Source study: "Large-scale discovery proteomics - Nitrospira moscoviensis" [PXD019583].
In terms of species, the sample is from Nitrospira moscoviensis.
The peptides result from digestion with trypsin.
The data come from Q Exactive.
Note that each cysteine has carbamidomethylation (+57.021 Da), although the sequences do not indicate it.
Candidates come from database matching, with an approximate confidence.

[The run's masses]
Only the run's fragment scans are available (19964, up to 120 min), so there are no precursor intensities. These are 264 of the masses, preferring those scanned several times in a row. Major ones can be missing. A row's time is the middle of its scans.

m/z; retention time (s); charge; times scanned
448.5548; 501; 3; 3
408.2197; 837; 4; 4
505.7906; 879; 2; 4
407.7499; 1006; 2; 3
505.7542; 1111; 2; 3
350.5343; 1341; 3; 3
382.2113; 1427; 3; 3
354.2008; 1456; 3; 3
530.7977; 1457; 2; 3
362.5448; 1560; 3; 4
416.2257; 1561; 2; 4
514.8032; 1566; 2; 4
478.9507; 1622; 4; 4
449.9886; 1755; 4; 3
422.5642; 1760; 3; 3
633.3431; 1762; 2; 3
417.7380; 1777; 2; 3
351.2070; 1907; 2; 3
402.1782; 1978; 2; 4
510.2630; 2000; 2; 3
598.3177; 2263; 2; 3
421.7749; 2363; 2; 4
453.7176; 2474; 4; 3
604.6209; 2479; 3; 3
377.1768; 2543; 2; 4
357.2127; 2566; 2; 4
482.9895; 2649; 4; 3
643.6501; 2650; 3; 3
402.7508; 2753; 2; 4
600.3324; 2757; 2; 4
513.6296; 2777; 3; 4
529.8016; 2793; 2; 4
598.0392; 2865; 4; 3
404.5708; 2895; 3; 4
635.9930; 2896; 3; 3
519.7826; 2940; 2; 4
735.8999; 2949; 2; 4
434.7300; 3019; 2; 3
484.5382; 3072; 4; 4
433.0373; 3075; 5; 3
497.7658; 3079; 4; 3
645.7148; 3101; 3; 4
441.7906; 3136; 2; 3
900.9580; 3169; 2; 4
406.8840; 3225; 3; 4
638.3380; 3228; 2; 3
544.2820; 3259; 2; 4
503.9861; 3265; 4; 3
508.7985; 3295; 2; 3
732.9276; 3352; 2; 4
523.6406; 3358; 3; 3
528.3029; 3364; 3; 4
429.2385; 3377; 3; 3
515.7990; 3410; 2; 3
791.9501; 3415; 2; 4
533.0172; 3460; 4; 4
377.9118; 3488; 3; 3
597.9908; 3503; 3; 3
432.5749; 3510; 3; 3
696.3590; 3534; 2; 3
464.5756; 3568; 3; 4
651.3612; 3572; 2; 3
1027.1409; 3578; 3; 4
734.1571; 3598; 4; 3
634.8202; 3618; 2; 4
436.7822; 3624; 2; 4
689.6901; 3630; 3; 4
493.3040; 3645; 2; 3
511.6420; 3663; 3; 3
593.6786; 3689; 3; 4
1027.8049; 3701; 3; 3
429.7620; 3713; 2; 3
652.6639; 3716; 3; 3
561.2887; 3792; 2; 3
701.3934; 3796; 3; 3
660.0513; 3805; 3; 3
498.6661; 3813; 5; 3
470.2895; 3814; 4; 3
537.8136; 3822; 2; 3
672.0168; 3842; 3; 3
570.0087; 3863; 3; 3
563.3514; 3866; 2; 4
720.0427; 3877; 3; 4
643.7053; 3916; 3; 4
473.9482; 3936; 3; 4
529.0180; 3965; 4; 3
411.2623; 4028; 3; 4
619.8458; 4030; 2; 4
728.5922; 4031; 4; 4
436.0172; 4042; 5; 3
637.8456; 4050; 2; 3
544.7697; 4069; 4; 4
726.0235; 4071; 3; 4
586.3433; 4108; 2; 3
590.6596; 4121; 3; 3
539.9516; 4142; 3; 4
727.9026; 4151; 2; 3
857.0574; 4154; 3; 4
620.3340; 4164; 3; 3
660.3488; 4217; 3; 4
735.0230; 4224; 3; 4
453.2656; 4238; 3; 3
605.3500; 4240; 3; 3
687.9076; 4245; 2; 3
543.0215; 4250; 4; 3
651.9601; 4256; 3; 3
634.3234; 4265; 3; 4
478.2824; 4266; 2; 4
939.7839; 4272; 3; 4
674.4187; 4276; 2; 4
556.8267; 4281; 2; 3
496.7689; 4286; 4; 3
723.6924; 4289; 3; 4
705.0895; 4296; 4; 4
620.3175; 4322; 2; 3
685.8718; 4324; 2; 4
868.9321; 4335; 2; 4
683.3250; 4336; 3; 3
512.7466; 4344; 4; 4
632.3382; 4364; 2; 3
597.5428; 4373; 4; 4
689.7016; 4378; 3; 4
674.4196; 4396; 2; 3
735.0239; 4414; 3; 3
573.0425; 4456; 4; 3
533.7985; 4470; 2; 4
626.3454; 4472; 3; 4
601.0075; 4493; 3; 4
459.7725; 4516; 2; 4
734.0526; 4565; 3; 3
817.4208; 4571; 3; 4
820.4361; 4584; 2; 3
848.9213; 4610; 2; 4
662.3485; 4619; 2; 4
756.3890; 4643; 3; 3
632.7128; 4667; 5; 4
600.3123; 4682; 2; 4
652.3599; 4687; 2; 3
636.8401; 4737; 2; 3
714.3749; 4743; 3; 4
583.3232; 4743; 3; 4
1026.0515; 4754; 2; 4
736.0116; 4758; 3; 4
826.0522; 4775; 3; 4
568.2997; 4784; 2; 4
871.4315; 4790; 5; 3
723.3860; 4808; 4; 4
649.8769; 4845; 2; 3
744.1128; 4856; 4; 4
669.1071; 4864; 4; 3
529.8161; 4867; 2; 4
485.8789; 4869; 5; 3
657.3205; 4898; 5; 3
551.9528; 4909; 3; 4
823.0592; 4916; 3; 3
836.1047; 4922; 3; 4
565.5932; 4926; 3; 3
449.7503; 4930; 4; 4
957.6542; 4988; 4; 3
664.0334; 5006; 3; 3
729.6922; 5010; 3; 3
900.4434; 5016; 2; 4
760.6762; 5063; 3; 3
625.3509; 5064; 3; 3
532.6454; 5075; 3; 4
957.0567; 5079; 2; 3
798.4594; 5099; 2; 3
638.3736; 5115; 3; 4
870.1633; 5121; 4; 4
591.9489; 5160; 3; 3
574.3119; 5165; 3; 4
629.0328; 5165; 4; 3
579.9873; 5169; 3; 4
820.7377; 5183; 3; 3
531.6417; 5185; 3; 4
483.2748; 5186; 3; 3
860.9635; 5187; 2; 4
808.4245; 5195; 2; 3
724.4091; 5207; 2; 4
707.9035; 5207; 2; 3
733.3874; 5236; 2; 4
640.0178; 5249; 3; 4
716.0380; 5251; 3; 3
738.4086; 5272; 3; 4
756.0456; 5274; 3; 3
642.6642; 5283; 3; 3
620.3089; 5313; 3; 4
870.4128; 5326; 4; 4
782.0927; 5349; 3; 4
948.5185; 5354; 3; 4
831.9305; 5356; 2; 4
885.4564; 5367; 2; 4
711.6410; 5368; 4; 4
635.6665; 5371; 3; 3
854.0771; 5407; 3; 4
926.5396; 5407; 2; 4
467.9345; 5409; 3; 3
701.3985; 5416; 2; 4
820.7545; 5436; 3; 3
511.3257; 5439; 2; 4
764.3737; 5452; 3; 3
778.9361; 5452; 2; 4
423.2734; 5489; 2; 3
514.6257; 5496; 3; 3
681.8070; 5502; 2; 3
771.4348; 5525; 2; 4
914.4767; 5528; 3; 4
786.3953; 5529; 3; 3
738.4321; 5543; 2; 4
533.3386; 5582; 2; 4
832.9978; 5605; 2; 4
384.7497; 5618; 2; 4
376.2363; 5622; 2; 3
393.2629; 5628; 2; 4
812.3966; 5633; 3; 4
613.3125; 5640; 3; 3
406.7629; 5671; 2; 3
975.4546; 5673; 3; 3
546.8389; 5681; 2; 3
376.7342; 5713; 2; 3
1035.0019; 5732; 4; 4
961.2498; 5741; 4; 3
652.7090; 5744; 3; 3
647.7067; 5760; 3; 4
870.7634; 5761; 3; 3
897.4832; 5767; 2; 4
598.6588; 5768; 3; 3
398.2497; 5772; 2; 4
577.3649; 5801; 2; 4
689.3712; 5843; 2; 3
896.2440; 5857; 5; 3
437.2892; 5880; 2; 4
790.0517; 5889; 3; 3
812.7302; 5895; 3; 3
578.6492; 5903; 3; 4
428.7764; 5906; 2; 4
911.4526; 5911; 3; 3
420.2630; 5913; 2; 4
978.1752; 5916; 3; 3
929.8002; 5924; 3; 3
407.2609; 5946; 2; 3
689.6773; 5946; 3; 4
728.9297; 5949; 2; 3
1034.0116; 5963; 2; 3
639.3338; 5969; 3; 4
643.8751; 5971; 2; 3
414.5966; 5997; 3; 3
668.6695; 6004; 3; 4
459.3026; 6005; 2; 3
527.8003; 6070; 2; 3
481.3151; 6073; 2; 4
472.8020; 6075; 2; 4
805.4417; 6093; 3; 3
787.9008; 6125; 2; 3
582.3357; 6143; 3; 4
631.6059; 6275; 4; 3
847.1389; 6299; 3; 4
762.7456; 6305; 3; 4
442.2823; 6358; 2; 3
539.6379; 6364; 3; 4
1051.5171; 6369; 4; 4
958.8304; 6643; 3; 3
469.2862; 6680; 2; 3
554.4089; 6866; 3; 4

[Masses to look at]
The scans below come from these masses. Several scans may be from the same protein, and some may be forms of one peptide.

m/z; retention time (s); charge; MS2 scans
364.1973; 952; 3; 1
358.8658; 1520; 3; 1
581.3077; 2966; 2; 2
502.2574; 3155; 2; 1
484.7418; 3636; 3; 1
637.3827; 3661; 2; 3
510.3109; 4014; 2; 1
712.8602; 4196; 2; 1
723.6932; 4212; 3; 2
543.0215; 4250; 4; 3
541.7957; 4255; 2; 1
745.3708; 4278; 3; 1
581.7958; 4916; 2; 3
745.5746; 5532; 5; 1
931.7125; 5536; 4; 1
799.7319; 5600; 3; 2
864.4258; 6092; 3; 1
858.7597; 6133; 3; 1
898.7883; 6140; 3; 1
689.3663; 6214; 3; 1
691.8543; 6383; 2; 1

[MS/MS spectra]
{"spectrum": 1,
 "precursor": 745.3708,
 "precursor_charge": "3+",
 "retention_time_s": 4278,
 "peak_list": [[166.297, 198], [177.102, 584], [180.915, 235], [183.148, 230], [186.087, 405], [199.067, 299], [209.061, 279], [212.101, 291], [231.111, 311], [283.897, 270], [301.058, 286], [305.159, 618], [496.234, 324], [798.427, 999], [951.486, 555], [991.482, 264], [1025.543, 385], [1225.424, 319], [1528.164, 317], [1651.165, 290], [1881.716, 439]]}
Peak identities: b(3)+ = 186.09, y(7)+ = 798.43, y(18)++ = 951.49, y(9)+ = 1025.54
Call: GAGFPGEGTNLAHNLPLMANPR
Reliability: 60%

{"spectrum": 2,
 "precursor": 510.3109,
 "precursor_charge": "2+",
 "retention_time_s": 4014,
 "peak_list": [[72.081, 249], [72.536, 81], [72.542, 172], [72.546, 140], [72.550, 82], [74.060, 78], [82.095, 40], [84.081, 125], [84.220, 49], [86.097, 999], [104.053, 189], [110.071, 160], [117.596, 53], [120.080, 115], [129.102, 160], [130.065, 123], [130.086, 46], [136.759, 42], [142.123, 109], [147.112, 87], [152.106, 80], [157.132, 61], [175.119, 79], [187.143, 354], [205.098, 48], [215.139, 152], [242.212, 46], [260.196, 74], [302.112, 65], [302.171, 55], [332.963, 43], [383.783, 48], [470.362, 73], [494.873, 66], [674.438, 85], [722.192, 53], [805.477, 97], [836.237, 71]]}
Peak identities: imm. T = 74.06, imm. K-NH3 = 84.08, imm. L/I = 86.10, imm. M = 104.05, y(1)-H2O+ = 129.10, y(1)-NH3+ = 130.09, y(1)+ = 147.11, a(2)+ = 187.14, b(2)+ = 215.14, y(2)+ = 260.20, TSL internal = 302.17, y(6)+ = 674.44, y(7)+ = 805.48
Call: LTMTSLLLK
Reliability: 99%

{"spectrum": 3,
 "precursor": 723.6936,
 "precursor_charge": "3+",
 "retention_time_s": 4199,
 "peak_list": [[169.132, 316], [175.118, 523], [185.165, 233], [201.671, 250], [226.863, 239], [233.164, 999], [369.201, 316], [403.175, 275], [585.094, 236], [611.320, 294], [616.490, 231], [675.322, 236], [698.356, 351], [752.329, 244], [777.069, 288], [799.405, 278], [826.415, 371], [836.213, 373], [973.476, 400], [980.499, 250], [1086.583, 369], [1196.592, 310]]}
Peak identities: y(1)+ = 175.12, a(2)+ = 233.16, y(3)+ = 369.20, y(5)+ = 611.32, y(6)+ = 698.36, y(14)++ = 799.41, y(7)+ = 826.42, y(8)+ = 973.48, y(9)+ = 1086.58, b(11)+ = 1196.59
Call: IFPVDSEHSAIFQSLEGHR
Reliability: 90%

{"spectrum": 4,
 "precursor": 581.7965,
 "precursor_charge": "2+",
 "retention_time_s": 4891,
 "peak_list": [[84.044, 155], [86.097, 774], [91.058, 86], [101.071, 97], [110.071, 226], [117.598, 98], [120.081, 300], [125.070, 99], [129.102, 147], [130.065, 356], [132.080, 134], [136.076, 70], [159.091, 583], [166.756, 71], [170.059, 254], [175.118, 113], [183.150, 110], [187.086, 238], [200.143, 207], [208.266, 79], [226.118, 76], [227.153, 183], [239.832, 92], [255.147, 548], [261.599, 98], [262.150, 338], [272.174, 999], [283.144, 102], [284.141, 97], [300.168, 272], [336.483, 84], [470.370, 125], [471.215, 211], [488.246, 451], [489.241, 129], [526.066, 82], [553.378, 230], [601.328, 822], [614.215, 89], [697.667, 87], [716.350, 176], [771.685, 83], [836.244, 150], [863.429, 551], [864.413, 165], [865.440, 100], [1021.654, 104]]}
Peak identities: imm. E-H2O = 84.04, imm. L/I = 86.10, imm. F = 120.08, imm. W = 159.09, y(1)+ = 175.12, y(2)+ = 262.15, a(2)+ = 272.17, b(2)+ = 300.17, y(4)-NH3+ = 471.22, y(4)+ = 488.25, y(5)+ = 601.33, y(6)+ = 716.35, y(7)+ = 863.43
Call: WLFDIPESR
Reliability: 99%

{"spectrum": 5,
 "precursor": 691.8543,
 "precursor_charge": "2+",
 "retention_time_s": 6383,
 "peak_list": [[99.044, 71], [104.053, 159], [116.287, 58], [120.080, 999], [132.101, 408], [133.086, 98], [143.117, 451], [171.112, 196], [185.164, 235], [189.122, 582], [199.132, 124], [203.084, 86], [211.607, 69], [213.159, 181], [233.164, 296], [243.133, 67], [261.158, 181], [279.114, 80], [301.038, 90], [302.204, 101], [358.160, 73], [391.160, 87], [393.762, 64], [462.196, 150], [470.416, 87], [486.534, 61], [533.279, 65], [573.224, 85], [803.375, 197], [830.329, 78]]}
Peak identities: imm. M = 104.05, imm. F = 120.08, y(1)+ = 132.10, y(2)-H2O+ = 171.11, a(2)+ = 185.16, y(2)+ = 189.12, AM internal = 203.08, b(2)+ = 213.16, FL-CO internal = 233.16, LE internal = 243.13, FL internal = 261.16, MF internal = 279.11, y(3)+ = 302.20, LED internal = 358.16, DFQ internal = 391.16, DFQA internal = 462.20
Call: VLEDFQAMFLGL
Reliability: 90%

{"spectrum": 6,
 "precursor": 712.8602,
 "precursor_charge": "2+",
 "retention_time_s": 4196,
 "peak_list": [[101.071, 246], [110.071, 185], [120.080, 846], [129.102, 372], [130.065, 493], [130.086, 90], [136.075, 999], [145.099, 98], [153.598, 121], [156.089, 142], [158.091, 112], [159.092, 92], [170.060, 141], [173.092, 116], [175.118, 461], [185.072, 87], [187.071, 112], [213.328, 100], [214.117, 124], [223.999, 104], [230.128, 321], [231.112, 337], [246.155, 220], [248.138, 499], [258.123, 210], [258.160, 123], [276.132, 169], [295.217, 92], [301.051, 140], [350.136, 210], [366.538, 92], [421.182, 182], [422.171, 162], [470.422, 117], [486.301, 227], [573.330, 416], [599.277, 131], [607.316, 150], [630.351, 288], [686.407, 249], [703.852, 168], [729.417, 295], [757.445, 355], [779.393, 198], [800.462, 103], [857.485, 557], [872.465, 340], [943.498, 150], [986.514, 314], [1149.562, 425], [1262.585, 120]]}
Peak identities: a(1)+ = 101.07, imm. F = 120.08, imm. Y = 136.08, y(1)-NH3+ = 158.09, y(1)+ = 175.12, EG internal = 187.07, y(2)+ = 246.16, a(2)+ = 248.14, b(2)-H2O+ = 258.12, b(2)+ = 276.13, b(3)-H2O+ = 421.18, b(3)-NH3+ = 422.17, y(6)+ = 630.35, prec-H2O++ = 703.85, y(7)+ = 729.42, y(8)+ = 800.46, y(9)+ = 857.49, y(10)+ = 986.51, y(11)+ = 1149.56
Call: QFYEGAVAALEAR
Reliability: 99%

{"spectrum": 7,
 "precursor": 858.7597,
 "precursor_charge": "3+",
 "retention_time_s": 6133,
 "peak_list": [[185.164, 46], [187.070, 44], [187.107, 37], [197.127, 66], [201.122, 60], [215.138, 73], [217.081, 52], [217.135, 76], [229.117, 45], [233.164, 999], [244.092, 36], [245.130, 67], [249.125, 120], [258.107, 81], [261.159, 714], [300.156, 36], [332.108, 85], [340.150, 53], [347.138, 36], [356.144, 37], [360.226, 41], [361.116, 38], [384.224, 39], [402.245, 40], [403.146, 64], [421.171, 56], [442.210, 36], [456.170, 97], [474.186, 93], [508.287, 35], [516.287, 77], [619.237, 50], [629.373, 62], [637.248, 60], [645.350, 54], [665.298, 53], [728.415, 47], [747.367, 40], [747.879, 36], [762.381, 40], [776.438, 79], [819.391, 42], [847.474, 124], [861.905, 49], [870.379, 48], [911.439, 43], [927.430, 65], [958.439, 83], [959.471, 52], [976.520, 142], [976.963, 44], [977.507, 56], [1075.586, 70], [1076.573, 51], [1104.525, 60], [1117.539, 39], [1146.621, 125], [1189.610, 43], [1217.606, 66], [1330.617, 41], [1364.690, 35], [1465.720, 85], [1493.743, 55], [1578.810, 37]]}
Peak identities: y(4)+ = 402.25, b(5)-H2O+ = 442.21, y(5)+ = 516.29, y(6)+ = 629.37, y(7)+ = 776.44, y(8)+ = 847.47, y(9)+ = 976.52, y(10)+ = 1075.59, y(11)+ = 1146.62
Call: IGGTMPAAMNAANEVAVEAFLNGGIR
Reliability: 90%

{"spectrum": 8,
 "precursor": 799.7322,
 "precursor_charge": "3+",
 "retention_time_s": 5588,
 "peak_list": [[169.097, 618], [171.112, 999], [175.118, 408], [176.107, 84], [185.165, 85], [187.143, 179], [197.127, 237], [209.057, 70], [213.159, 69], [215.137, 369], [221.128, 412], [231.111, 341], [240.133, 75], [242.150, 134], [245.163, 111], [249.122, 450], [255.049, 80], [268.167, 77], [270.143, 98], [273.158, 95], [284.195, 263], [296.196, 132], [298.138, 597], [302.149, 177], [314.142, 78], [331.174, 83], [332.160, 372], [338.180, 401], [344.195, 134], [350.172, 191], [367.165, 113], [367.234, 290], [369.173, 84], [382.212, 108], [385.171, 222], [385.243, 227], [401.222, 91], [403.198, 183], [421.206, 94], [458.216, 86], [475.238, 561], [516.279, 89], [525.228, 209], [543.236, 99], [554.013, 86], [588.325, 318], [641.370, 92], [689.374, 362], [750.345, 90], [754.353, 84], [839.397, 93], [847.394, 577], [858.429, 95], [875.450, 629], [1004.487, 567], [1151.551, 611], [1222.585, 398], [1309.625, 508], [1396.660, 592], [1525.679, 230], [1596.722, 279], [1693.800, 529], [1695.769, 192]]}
Peak identities: AP internal = 169.10, b(2)+ = 171.11, y(1)+ = 175.12, VL-CO internal = 185.17, LT-CO internal = 187.14, LT-H2O internal = 197.13, VL internal = 213.16, LT internal = 215.14, TF-CO internal = 221.13, TF-H2O internal = 231.11, APA internal = 240.13, TF internal = 249.12, TAP internal = 270.14, b(3)+ = 284.20, PAE internal = 298.14, TFT-H2O internal = 332.16, y(2)+ = 338.18, TFT internal = 350.17, b(4)-H2O+ = 367.23, APAE internal = 369.17, PAES internal = 385.17, b(4)+ = 385.24, TFTA internal = 421.21, y(3)-NH3+ = 458.22, y(3)+ = 475.24, PAESSA internal = 543.24, y(4)+ = 588.33, y(5)+ = 689.37, y(12)-H2O++ = 754.35, y(14)++ = 847.39, y(6)-NH3+ = 858.43, y(6)+ = 875.45, y(7)+ = 1004.49, y(8)+ = 1151.55, y(9)+ = 1222.59, y(10)+ = 1309.63, y(11)+ = 1396.66, y(12)+ = 1525.68, y(13)+ = 1596.72, y(14)+ = 1693.80
Call: AVLTFTAPAESSAFEWTLHYR
Reliability: 99%

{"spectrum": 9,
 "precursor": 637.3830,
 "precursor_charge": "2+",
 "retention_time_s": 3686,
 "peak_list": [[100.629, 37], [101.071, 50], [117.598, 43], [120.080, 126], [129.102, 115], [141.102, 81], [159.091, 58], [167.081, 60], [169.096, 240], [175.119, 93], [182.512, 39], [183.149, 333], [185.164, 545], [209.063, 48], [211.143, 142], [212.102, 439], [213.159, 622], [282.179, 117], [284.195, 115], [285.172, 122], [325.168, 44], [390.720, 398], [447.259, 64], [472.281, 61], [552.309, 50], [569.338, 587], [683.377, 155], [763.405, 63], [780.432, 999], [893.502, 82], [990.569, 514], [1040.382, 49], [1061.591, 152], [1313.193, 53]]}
Peak identities: AP-CO internal = 141.10, AP internal = 169.10, y(1)+ = 175.12, PL-CO internal = 183.15, a(2)+ = 185.16, PL internal = 211.14, PN internal = 212.10, b(2)+ = 213.16, APL internal = 282.18, b(3)+ = 284.20, y(7)++ = 390.72, y(8)++ = 447.26, y(4)+ = 472.28, y(5)-NH3+ = 552.31, y(5)+ = 569.34, y(6)+ = 683.38, y(7)-NH3+ = 763.41, y(7)+ = 780.43, y(9)+ = 990.57, y(10)+ = 1061.59
Call: LVAPLPNPPSLR
Reliability: 99%

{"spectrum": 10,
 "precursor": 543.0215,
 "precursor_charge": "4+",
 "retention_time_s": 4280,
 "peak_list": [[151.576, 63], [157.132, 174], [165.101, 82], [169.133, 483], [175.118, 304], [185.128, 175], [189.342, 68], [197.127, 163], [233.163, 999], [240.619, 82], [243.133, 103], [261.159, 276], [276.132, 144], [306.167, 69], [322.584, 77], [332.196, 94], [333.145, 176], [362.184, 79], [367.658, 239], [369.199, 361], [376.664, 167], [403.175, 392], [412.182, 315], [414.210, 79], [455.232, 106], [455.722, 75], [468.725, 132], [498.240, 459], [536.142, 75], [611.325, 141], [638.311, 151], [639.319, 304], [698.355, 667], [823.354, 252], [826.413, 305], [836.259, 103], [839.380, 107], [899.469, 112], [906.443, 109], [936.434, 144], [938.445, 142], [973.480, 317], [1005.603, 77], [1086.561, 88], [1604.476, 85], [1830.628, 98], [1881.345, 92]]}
The same neutral mass as scan 3, in a different charge state. Shared peaks include scan 3's y(1)+, y(3)+, y(5)+, y(6)+, y(7)+, y(8)+ and y(9)+.
Peak identities: AI-CO internal = 157.13, PV-CO internal = 169.13, y(1)+ = 175.12, AI internal = 185.13, PV internal = 197.13, a(2)+ = 233.16, y(4)-H2O++ = 240.62, LE internal = 243.13, b(2)+ = 261.16, FQ internal = 276.13, y(5)++ = 306.17, AIF internal = 332.20, y(3)+ = 369.20, y(4)+ = 498.24, y(5)+ = 611.33, y(6)+ = 698.36, y(7)+ = 826.41, y(16)++ = 906.44, y(8)+ = 973.48, y(9)+ = 1086.56
Call: IFPVDSEHSAIFQSLEGHR
Reliability: 99%

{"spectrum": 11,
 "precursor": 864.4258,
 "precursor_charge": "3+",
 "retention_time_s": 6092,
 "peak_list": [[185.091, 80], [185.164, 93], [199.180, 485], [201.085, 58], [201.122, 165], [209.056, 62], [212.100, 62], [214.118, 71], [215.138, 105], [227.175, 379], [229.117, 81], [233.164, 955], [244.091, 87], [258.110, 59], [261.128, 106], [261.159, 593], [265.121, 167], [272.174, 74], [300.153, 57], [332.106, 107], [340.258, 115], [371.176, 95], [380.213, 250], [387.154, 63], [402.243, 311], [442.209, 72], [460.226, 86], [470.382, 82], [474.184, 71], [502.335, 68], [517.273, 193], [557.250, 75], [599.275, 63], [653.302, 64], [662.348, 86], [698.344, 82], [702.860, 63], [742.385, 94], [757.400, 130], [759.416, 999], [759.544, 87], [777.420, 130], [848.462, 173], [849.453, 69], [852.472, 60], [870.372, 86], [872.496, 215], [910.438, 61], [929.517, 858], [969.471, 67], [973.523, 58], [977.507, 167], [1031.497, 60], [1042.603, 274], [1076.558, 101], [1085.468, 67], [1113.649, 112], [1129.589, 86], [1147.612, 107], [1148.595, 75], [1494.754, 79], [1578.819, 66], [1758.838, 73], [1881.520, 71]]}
Peak identities: y(4)+ = 402.24, b(5)-H2O+ = 442.21, b(5)+ = 460.23, y(5)+ = 517.27, y(7)+ = 777.42, y(8)+ = 848.46, y(9)+ = 977.51, y(10)+ = 1076.56, b(12)-NH3+ = 1085.47, y(11)-H2O+ = 1129.59, y(11)+ = 1147.61
Call: IGGTMPAAM[Oxidation]NAANEVAVEAFLN[Deamidated]GGIR
Reliability: 85%

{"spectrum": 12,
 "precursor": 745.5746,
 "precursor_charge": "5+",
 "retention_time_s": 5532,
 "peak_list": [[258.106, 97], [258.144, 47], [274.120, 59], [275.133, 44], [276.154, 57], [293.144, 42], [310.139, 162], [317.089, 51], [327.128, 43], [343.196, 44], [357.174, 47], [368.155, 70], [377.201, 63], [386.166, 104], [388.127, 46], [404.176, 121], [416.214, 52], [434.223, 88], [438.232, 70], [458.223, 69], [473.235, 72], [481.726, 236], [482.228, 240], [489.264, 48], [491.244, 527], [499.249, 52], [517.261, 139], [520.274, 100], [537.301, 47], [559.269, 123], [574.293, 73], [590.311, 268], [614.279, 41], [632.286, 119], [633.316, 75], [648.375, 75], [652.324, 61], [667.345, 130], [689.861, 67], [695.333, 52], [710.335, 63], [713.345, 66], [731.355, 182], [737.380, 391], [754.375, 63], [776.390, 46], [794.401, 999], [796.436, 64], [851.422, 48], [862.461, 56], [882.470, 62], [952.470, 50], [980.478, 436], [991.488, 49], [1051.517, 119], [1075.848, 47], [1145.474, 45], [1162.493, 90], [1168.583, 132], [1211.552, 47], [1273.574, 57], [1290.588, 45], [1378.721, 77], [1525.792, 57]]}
Peak identities: y(7)+++ = 293.14, y(12)++ = 710.34, y(16)++ = 952.47, y(8)+ = 991.49
Call: ILCLLQETLLKDDHGAAWVQGIEENRDGLCTR
Reliability: 60%

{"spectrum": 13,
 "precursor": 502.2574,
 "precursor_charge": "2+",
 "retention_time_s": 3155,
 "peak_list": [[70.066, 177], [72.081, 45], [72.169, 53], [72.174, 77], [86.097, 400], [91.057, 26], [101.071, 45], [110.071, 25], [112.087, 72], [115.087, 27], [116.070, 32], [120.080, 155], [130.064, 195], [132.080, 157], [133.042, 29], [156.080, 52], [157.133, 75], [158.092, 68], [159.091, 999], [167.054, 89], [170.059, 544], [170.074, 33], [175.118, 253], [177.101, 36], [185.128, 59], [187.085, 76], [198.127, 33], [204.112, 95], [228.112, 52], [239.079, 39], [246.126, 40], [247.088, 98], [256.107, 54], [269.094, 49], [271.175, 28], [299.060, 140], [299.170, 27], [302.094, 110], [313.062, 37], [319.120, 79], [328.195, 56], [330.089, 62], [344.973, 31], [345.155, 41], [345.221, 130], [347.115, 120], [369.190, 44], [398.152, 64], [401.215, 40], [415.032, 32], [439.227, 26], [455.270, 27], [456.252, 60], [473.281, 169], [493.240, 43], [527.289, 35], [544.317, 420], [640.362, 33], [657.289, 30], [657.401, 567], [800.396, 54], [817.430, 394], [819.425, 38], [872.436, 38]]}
Peak identities: imm. L/I = 86.10, imm. Q = 101.07, imm. R-NH3 = 112.09, imm. C(cam) = 133.04, LA-CO internal = 157.13, y(1)-NH3+ = 158.09, imm. W = 159.09, y(1)+ = 175.12, LA internal = 185.13, y(2)-NH3+ = 271.18, QGL internal = 299.17, a(2)+ = 319.12, y(3)-NH3+ = 328.20, CLA internal = 345.16, y(3)+ = 345.22, b(2)+ = 347.12, y(4)-H2O+ = 455.27, y(4)-NH3+ = 456.25, y(4)+ = 473.28, y(5)-NH3+ = 527.29, y(5)+ = 544.32, y(6)+ = 657.40, y(7)-NH3+ = 800.40, y(7)+ = 817.43
Call: WCLAQGLR
Reliability: 99%

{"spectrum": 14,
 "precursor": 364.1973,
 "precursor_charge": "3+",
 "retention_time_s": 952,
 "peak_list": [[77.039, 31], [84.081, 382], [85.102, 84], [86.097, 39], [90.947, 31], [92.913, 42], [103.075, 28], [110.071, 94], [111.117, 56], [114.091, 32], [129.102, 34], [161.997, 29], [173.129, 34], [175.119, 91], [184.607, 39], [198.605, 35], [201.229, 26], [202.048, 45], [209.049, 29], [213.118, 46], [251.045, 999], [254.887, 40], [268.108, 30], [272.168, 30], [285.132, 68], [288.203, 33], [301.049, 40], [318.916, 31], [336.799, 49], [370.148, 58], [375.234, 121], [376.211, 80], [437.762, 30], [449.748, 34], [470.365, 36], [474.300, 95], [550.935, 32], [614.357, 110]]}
Peak identities: imm. K-NH3 = 84.08, imm. L/I = 86.10, imm. H = 110.07, y(1)+ = 175.12, b(3)-NH3++ = 198.61, y(2)+ = 288.20, y(3)+ = 375.23, y(4)+ = 474.30
Call: KFHGM[Oxidation]VSLR
Reliability: 99%

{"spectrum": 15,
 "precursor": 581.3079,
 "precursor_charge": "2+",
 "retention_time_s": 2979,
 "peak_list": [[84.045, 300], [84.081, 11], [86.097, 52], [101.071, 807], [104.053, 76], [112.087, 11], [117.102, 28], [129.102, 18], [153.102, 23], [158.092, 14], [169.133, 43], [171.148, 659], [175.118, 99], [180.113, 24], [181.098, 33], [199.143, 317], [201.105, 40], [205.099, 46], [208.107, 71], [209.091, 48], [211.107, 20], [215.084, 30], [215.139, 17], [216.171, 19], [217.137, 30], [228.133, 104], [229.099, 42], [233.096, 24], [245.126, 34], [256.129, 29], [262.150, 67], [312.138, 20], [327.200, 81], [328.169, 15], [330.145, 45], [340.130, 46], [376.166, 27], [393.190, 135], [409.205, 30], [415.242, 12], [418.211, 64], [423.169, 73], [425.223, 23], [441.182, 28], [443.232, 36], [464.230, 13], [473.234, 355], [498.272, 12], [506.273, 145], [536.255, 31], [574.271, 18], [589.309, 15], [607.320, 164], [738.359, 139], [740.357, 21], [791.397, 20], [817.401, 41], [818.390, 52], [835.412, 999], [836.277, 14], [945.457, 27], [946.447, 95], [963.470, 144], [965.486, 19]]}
Peak identities: imm. Q-NH3 = 84.05, imm. L/I = 86.10, imm. Q = 101.07, imm. M = 104.05, imm. R-NH3 = 112.09, y(1)-NH3+ = 158.09, a(2)+ = 171.15, y(1)+ = 175.12, b(2)+ = 199.14, PM-CO internal = 201.11, MT-CO internal = 205.10, MT-H2O internal = 215.08, TL internal = 215.14, VQ internal = 228.13, PM internal = 229.10, MT internal = 233.10, y(2)-NH3+ = 245.13, y(2)+ = 262.15, PMT-H2O internal = 312.14, b(3)+ = 327.20, PMT internal = 330.15, y(3)-NH3+ = 376.17, y(3)+ = 393.19, y(7)-H2O++ = 409.21, y(7)++ = 418.21, PMTL internal = 443.23, y(8)-H2O++ = 473.23, y(4)+ = 506.27, PMTLM internal = 574.27, y(5)-H2O+ = 589.31, y(5)+ = 607.32, y(6)+ = 738.36, y(7)-H2O+ = 817.40, y(7)-NH3+ = 818.39, y(7)+ = 835.41, y(8)-H2O+ = 945.46, y(8)-NH3+ = 946.45, y(8)+ = 963.47
Call: VVQPMTLMSR
Reliability: 99%

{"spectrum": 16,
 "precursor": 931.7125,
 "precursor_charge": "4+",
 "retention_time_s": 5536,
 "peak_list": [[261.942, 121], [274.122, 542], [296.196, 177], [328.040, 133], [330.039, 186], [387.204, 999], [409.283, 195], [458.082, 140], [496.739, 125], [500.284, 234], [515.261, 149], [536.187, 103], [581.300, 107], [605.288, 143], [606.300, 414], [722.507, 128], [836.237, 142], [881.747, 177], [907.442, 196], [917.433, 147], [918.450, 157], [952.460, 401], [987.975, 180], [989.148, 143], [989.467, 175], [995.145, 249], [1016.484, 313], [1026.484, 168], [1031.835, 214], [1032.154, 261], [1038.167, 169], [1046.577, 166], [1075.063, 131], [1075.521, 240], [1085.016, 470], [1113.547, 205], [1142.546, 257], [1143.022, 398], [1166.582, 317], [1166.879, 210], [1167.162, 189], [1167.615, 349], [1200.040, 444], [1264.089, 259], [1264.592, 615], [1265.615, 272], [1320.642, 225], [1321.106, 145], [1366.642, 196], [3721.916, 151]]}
Peak identities: LC internal = 274.12, b(3)+ = 387.20, b(4)+ = 500.28, CLLQ internal = 515.26, y(5)+ = 606.30, y(24)+++ = 918.45, y(16)++ = 952.46, y(17)++ = 987.98, y(26)+++ = 995.15, y(18)++ = 1016.48, y(28)+++ = 1075.52, y(19)++ = 1085.02, y(20)++ = 1142.55, y(30)+++ = 1166.58, y(21)++ = 1200.04, y(22)++ = 1264.09, y(22)++ isotope = 1264.59, y(23)++ = 1320.64
Call: ILCLLQETLLKDDHGAAWVQGIEENRDGLCTR
Reliability: 90%

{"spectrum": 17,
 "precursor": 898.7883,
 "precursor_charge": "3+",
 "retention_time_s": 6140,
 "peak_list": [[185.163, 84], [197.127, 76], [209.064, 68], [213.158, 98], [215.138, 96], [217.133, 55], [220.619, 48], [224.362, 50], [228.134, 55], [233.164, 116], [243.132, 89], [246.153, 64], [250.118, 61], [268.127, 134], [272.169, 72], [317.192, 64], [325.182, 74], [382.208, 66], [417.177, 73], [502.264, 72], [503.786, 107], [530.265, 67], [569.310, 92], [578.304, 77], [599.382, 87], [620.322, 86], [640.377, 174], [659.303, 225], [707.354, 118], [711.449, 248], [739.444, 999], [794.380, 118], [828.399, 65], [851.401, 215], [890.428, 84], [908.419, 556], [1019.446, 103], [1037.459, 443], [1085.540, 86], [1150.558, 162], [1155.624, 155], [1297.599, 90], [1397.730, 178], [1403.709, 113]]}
Peak identities: LV-CO internal = 185.16, VP internal = 197.13, LV internal = 213.16, LE-CO internal = 215.14, LE internal = 243.13, y(2)+ = 246.15, y(3)+ = 317.19, PSTM internal = 417.18, b(10)-H2O++ = 503.79, PSTML internal = 530.27, b(11)-H2O++ = 569.31, b(11)++ = 578.30, y(6)+ = 620.32, b(6)+ = 640.38, PSTMLE internal = 659.30, y(7)+ = 707.35, a(7)+ = 711.45, b(7)+ = 739.44, y(8)+ = 794.38, y(9)+ = 851.40, y(10)-H2O+ = 890.43, y(10)+ = 908.42, y(11)-H2O+ = 1019.45, y(11)+ = 1037.46, y(12)+ = 1150.56, b(11)+ = 1155.62, y(13)+ = 1297.60, b(13)+ = 1397.73
Call: RLADALVPSTMLEFLEGGSSTMAAAR
Reliability: 99%

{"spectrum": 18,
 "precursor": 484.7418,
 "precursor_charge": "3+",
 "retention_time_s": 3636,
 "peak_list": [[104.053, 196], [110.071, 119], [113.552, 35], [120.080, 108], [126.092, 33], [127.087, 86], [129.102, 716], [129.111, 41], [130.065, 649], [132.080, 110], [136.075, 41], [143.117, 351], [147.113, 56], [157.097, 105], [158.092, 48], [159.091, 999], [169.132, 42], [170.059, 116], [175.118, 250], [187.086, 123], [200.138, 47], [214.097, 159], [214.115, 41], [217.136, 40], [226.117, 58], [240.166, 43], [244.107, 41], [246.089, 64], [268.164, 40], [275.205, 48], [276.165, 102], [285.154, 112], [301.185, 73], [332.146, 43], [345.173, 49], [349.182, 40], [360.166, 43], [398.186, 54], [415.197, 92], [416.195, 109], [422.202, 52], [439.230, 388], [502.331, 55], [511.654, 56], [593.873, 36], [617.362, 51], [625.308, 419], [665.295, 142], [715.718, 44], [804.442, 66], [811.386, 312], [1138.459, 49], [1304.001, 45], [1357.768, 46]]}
Peak identities: no ion series assigned
Call: no confident match

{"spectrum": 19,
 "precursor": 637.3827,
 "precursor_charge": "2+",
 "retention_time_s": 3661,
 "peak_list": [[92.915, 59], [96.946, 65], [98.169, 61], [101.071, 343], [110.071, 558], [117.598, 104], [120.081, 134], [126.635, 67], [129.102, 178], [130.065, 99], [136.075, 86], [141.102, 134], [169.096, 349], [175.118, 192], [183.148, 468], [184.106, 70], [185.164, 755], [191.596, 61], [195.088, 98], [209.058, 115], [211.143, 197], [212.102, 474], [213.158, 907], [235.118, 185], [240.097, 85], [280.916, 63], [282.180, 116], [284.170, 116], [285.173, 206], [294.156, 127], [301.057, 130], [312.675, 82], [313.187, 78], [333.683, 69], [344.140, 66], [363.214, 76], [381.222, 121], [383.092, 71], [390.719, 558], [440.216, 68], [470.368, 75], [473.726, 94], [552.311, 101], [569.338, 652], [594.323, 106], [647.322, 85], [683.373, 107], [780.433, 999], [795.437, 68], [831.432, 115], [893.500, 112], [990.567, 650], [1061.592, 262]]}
Same precursor as scan 9 and at about the same time. Recurring here: scan 9's b(2)+, y(1)+, y(5)+, y(6)+, y(7)+, y(7)++ and y(9)+.
Peak identities: AP-CO internal = 141.10, AP internal = 169.10, y(1)+ = 175.12, PL-CO internal = 183.15, PN-CO internal = 184.11, a(2)+ = 185.16, PL internal = 211.14, PN internal = 212.10, b(2)+ = 213.16, APL internal = 282.18, y(6)-NH3++ = 333.68, y(7)++ = 390.72, y(5)-NH3+ = 552.31, y(5)+ = 569.34, y(6)+ = 683.37, y(7)+ = 780.43, y(9)+ = 990.57
Call: LVAPLPNPPSLR
Reliability: 99%

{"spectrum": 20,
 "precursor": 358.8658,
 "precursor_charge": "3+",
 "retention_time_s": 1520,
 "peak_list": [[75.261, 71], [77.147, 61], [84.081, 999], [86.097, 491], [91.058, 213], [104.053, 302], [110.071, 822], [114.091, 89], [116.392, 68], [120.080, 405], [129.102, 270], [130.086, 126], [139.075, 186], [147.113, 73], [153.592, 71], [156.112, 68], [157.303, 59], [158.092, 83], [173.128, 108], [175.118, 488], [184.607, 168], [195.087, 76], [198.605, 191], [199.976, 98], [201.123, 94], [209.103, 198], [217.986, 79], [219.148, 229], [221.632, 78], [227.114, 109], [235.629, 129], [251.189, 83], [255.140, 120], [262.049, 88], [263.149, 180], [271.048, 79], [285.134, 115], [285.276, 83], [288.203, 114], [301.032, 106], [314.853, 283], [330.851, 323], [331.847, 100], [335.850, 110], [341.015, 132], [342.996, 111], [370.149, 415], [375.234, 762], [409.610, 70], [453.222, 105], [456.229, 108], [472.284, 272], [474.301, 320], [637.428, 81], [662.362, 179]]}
Compared with scan 14, this peptide measures about 15.99 Da lighter. Shared peaks include scan 14's y(1)+, y(2)+, y(3)+ and y(4)+.
Peak identities: imm. K-NH3 = 84.08, imm. L/I = 86.10, imm. M = 104.05, imm. H = 110.07, imm. F = 120.08, y(1)-NH3+ = 158.09, SL-CO internal = 173.13, y(1)+ = 175.12, HG internal = 195.09, b(3)-NH3++ = 198.61, SL internal = 201.12, b(4)-NH3++ = 227.11, b(4)++ = 235.63, FH internal = 285.13, y(2)+ = 288.20, y(3)+ = 375.23, b(4)-NH3+ = 453.22, y(4)+ = 474.30, y(6)+ = 662.36
Call: KFHGMVSLR
Reliability: 99%

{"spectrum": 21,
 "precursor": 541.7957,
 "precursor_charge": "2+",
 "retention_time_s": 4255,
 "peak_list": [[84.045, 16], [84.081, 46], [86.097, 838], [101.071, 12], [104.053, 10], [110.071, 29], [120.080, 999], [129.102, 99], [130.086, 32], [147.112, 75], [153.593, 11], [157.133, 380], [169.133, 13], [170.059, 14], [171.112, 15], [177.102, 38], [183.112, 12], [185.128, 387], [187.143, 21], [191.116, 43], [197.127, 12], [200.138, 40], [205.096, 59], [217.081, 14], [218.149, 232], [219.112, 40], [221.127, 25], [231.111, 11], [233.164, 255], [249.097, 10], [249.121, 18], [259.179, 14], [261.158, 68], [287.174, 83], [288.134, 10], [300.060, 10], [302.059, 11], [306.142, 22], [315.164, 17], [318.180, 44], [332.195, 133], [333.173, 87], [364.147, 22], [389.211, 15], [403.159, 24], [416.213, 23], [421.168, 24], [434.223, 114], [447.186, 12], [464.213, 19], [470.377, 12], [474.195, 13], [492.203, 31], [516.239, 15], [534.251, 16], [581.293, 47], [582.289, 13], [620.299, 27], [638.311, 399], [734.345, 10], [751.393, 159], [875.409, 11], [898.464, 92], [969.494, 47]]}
Peak identities: imm. K-NH3 = 84.08, imm. L/I = 86.10, imm. F = 120.08, y(1)-H2O+ = 129.10, y(1)-NH3+ = 130.09, y(1)+ = 147.11, a(2)+ = 157.13, LG internal = 171.11, GF-CO internal = 177.10, b(2)+ = 185.13, AF-CO internal = 191.12, y(2)-H2O+ = 200.14, GF internal = 205.10, TD internal = 217.08, y(2)+ = 218.15, AF internal = 219.11, FT-CO internal = 221.13, FT-H2O internal = 231.11, FL-CO internal = 233.16, FT internal = 249.12, FL internal = 261.16, GFT-H2O internal = 288.13, GFT internal = 306.14, y(3)-H2O+ = 315.16, FLG internal = 318.18, b(3)+ = 332.20, y(3)+ = 333.17, FTD internal = 364.15, y(4)-H2O+ = 416.21, GFTD internal = 421.17, y(4)+ = 434.22, y(5)+ = 581.29, y(6)-H2O+ = 620.30, y(6)+ = 638.31, y(7)+ = 751.39, y(8)+ = 898.46, y(9)+ = 969.49
Call: LAFLGFTDAK
Reliability: 99%

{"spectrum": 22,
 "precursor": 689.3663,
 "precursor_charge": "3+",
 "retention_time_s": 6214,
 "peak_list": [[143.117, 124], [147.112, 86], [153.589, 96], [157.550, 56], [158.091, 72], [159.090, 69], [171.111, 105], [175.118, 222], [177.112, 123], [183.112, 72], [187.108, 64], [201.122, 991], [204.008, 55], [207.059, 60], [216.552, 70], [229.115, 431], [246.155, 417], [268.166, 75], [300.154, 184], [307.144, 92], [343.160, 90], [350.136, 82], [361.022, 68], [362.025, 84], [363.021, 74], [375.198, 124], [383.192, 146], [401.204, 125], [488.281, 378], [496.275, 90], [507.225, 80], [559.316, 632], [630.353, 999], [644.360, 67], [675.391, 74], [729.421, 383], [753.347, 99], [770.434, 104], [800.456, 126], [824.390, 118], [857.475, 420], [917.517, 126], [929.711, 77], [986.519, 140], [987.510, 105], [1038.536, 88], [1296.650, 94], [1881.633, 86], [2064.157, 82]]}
Against scan 6, the neutral mass is about 641.37 Da heavier. Shared peaks include that scan's y(1)+, y(2)+, y(6)+, y(7)+, y(8)+, y(9)+ and y(10)+. Shifted by that mass: that scan's b(2)+ to 917.52 (b(8)+ here).
Peak identities: AV-CO internal = 143.12, y(1)-NH3+ = 158.09, AV internal = 171.11, y(1)+ = 175.12, a(2)+ = 201.12, b(2)+ = 229.12, y(2)+ = 246.16, b(3)+ = 300.15, y(3)+ = 375.20, b(4)-H2O+ = 383.19, b(4)+ = 401.20, y(4)+ = 488.28, b(5)-H2O+ = 496.28, y(5)+ = 559.32, y(6)+ = 630.35, y(7)+ = 729.42, b(7)+ = 770.43, y(8)+ = 800.46, y(9)+ = 857.48, b(8)+ = 917.52, y(10)+ = 986.52, y(12)+ = 1296.65
Call: DLATLKQFYEGAVAALEAR
Reliability: 99%

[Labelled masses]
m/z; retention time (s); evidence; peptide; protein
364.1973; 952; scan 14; KFHGM[Oxidation]VSLR; mrcA
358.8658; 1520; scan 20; KFHGMVSLR; mrcA
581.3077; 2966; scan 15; VVQPMTLMSR; N-acetyltransferase domain-containing protein (A0A0K2GBQ2)
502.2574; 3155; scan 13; WCLAQGLR; N-acetyltransferase domain-containing protein (A0A0K2GBQ2)
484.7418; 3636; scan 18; unknown; -
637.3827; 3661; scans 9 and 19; LVAPLPNPPSLR; Putative Fumarylacetoacetase (A0A0K2G6M8)
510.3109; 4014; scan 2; LTMTSLLLK; aceF
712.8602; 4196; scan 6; QFYEGAVAALEAR; DUF3209 domain-containing protein (A0A0K2GAP3)
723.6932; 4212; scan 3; IFPVDSEHSAIFQSLEGHR; dxr
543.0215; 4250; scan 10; IFPVDSEHSAIFQSLEGHR; dxr
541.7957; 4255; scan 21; LAFLGFTDAK; FlgO domain-containing protein (A0A0K2G9I6)
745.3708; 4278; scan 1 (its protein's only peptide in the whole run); GAGFPGEGTNLAHNLPLMANPR (uncertain); D-xylulose 5-phosphate/D-fructose 6-phosphate phosphoketolase (A0A0K2GHE8), if the peptide is right (rests on one peptide)
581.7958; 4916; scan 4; WLFDIPESR; dxr
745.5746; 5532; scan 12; ILCLLQETLLKDDHGAAWVQGIEENRDGLCTR (uncertain); FlgO domain-containing protein (A0A0K2G9I6), if the peptide is right
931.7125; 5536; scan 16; ILCLLQETLLKDDHGAAWVQGIEENRDGLCTR; FlgO domain-containing protein (A0A0K2G9I6)
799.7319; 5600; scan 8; AVLTFTAPAESSAFEWTLHYR; FlgO domain-containing protein (A0A0K2G9I6)
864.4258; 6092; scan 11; IGGTMPAAM[Oxidation]NAANEVAVEAFLN[Deamidated]GGIR; dxr
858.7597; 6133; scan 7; IGGTMPAAMNAANEVAVEAFLNGGIR; dxr
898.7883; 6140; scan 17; RLADALVPSTMLEFLEGGSSTMAAAR; Putative Fumarylacetoacetase (A0A0K2G6M8)
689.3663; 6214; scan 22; DLATLKQFYEGAVAALEAR; DUF3209 domain-containing protein (A0A0K2GAP3)
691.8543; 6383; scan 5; VLEDFQAMFLGL; aceF

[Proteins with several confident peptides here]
- Scans 2 and 5: 2 peptides of Dihydrolipoamide acetyltransferase component of pyruvate dehydrogenase complex (aceF, A0A0K2GHK3). These scans cover residues 268-276 and 432-443 of its 443 residues.
- Scans 3, 4, 7, 10 and 11: 3 peptides of 1-deoxy-D-xylulose 5-phosphate reductoisomerase (dxr, A0A0K2GA35). These scans cover residues 144-162, 225-233 and 315-340 of its 386 residues.
- Scans 6 and 22: 2 peptides of DUF3209 domain-containing protein (NITMOv2_1591, A0A0K2GAP3). These scans cover residues 50-68 of its 124 residues.
- Scans 8, 16 and 21: 3 peptides of FlgO domain-containing protein (NITMOv2_1088, A0A0K2G9I6). These scans cover residues 53-62, 231-262 and 274-294 of its 322 residues. Scan 12 may belong here too.
- Scans 9, 17 and 19: 2 peptides of Putative Fumarylacetoacetase (NITMOv2_0062, A0A0K2G6M8). These scans cover residues 47-72 and 102-113 of its 332 residues.
- Scans 13 and 15: 2 peptides of N-acetyltransferase domain-containing protein (NITMOv2_1961, A0A0K2GBQ2). These scans cover residues 252-269 of its 285 residues.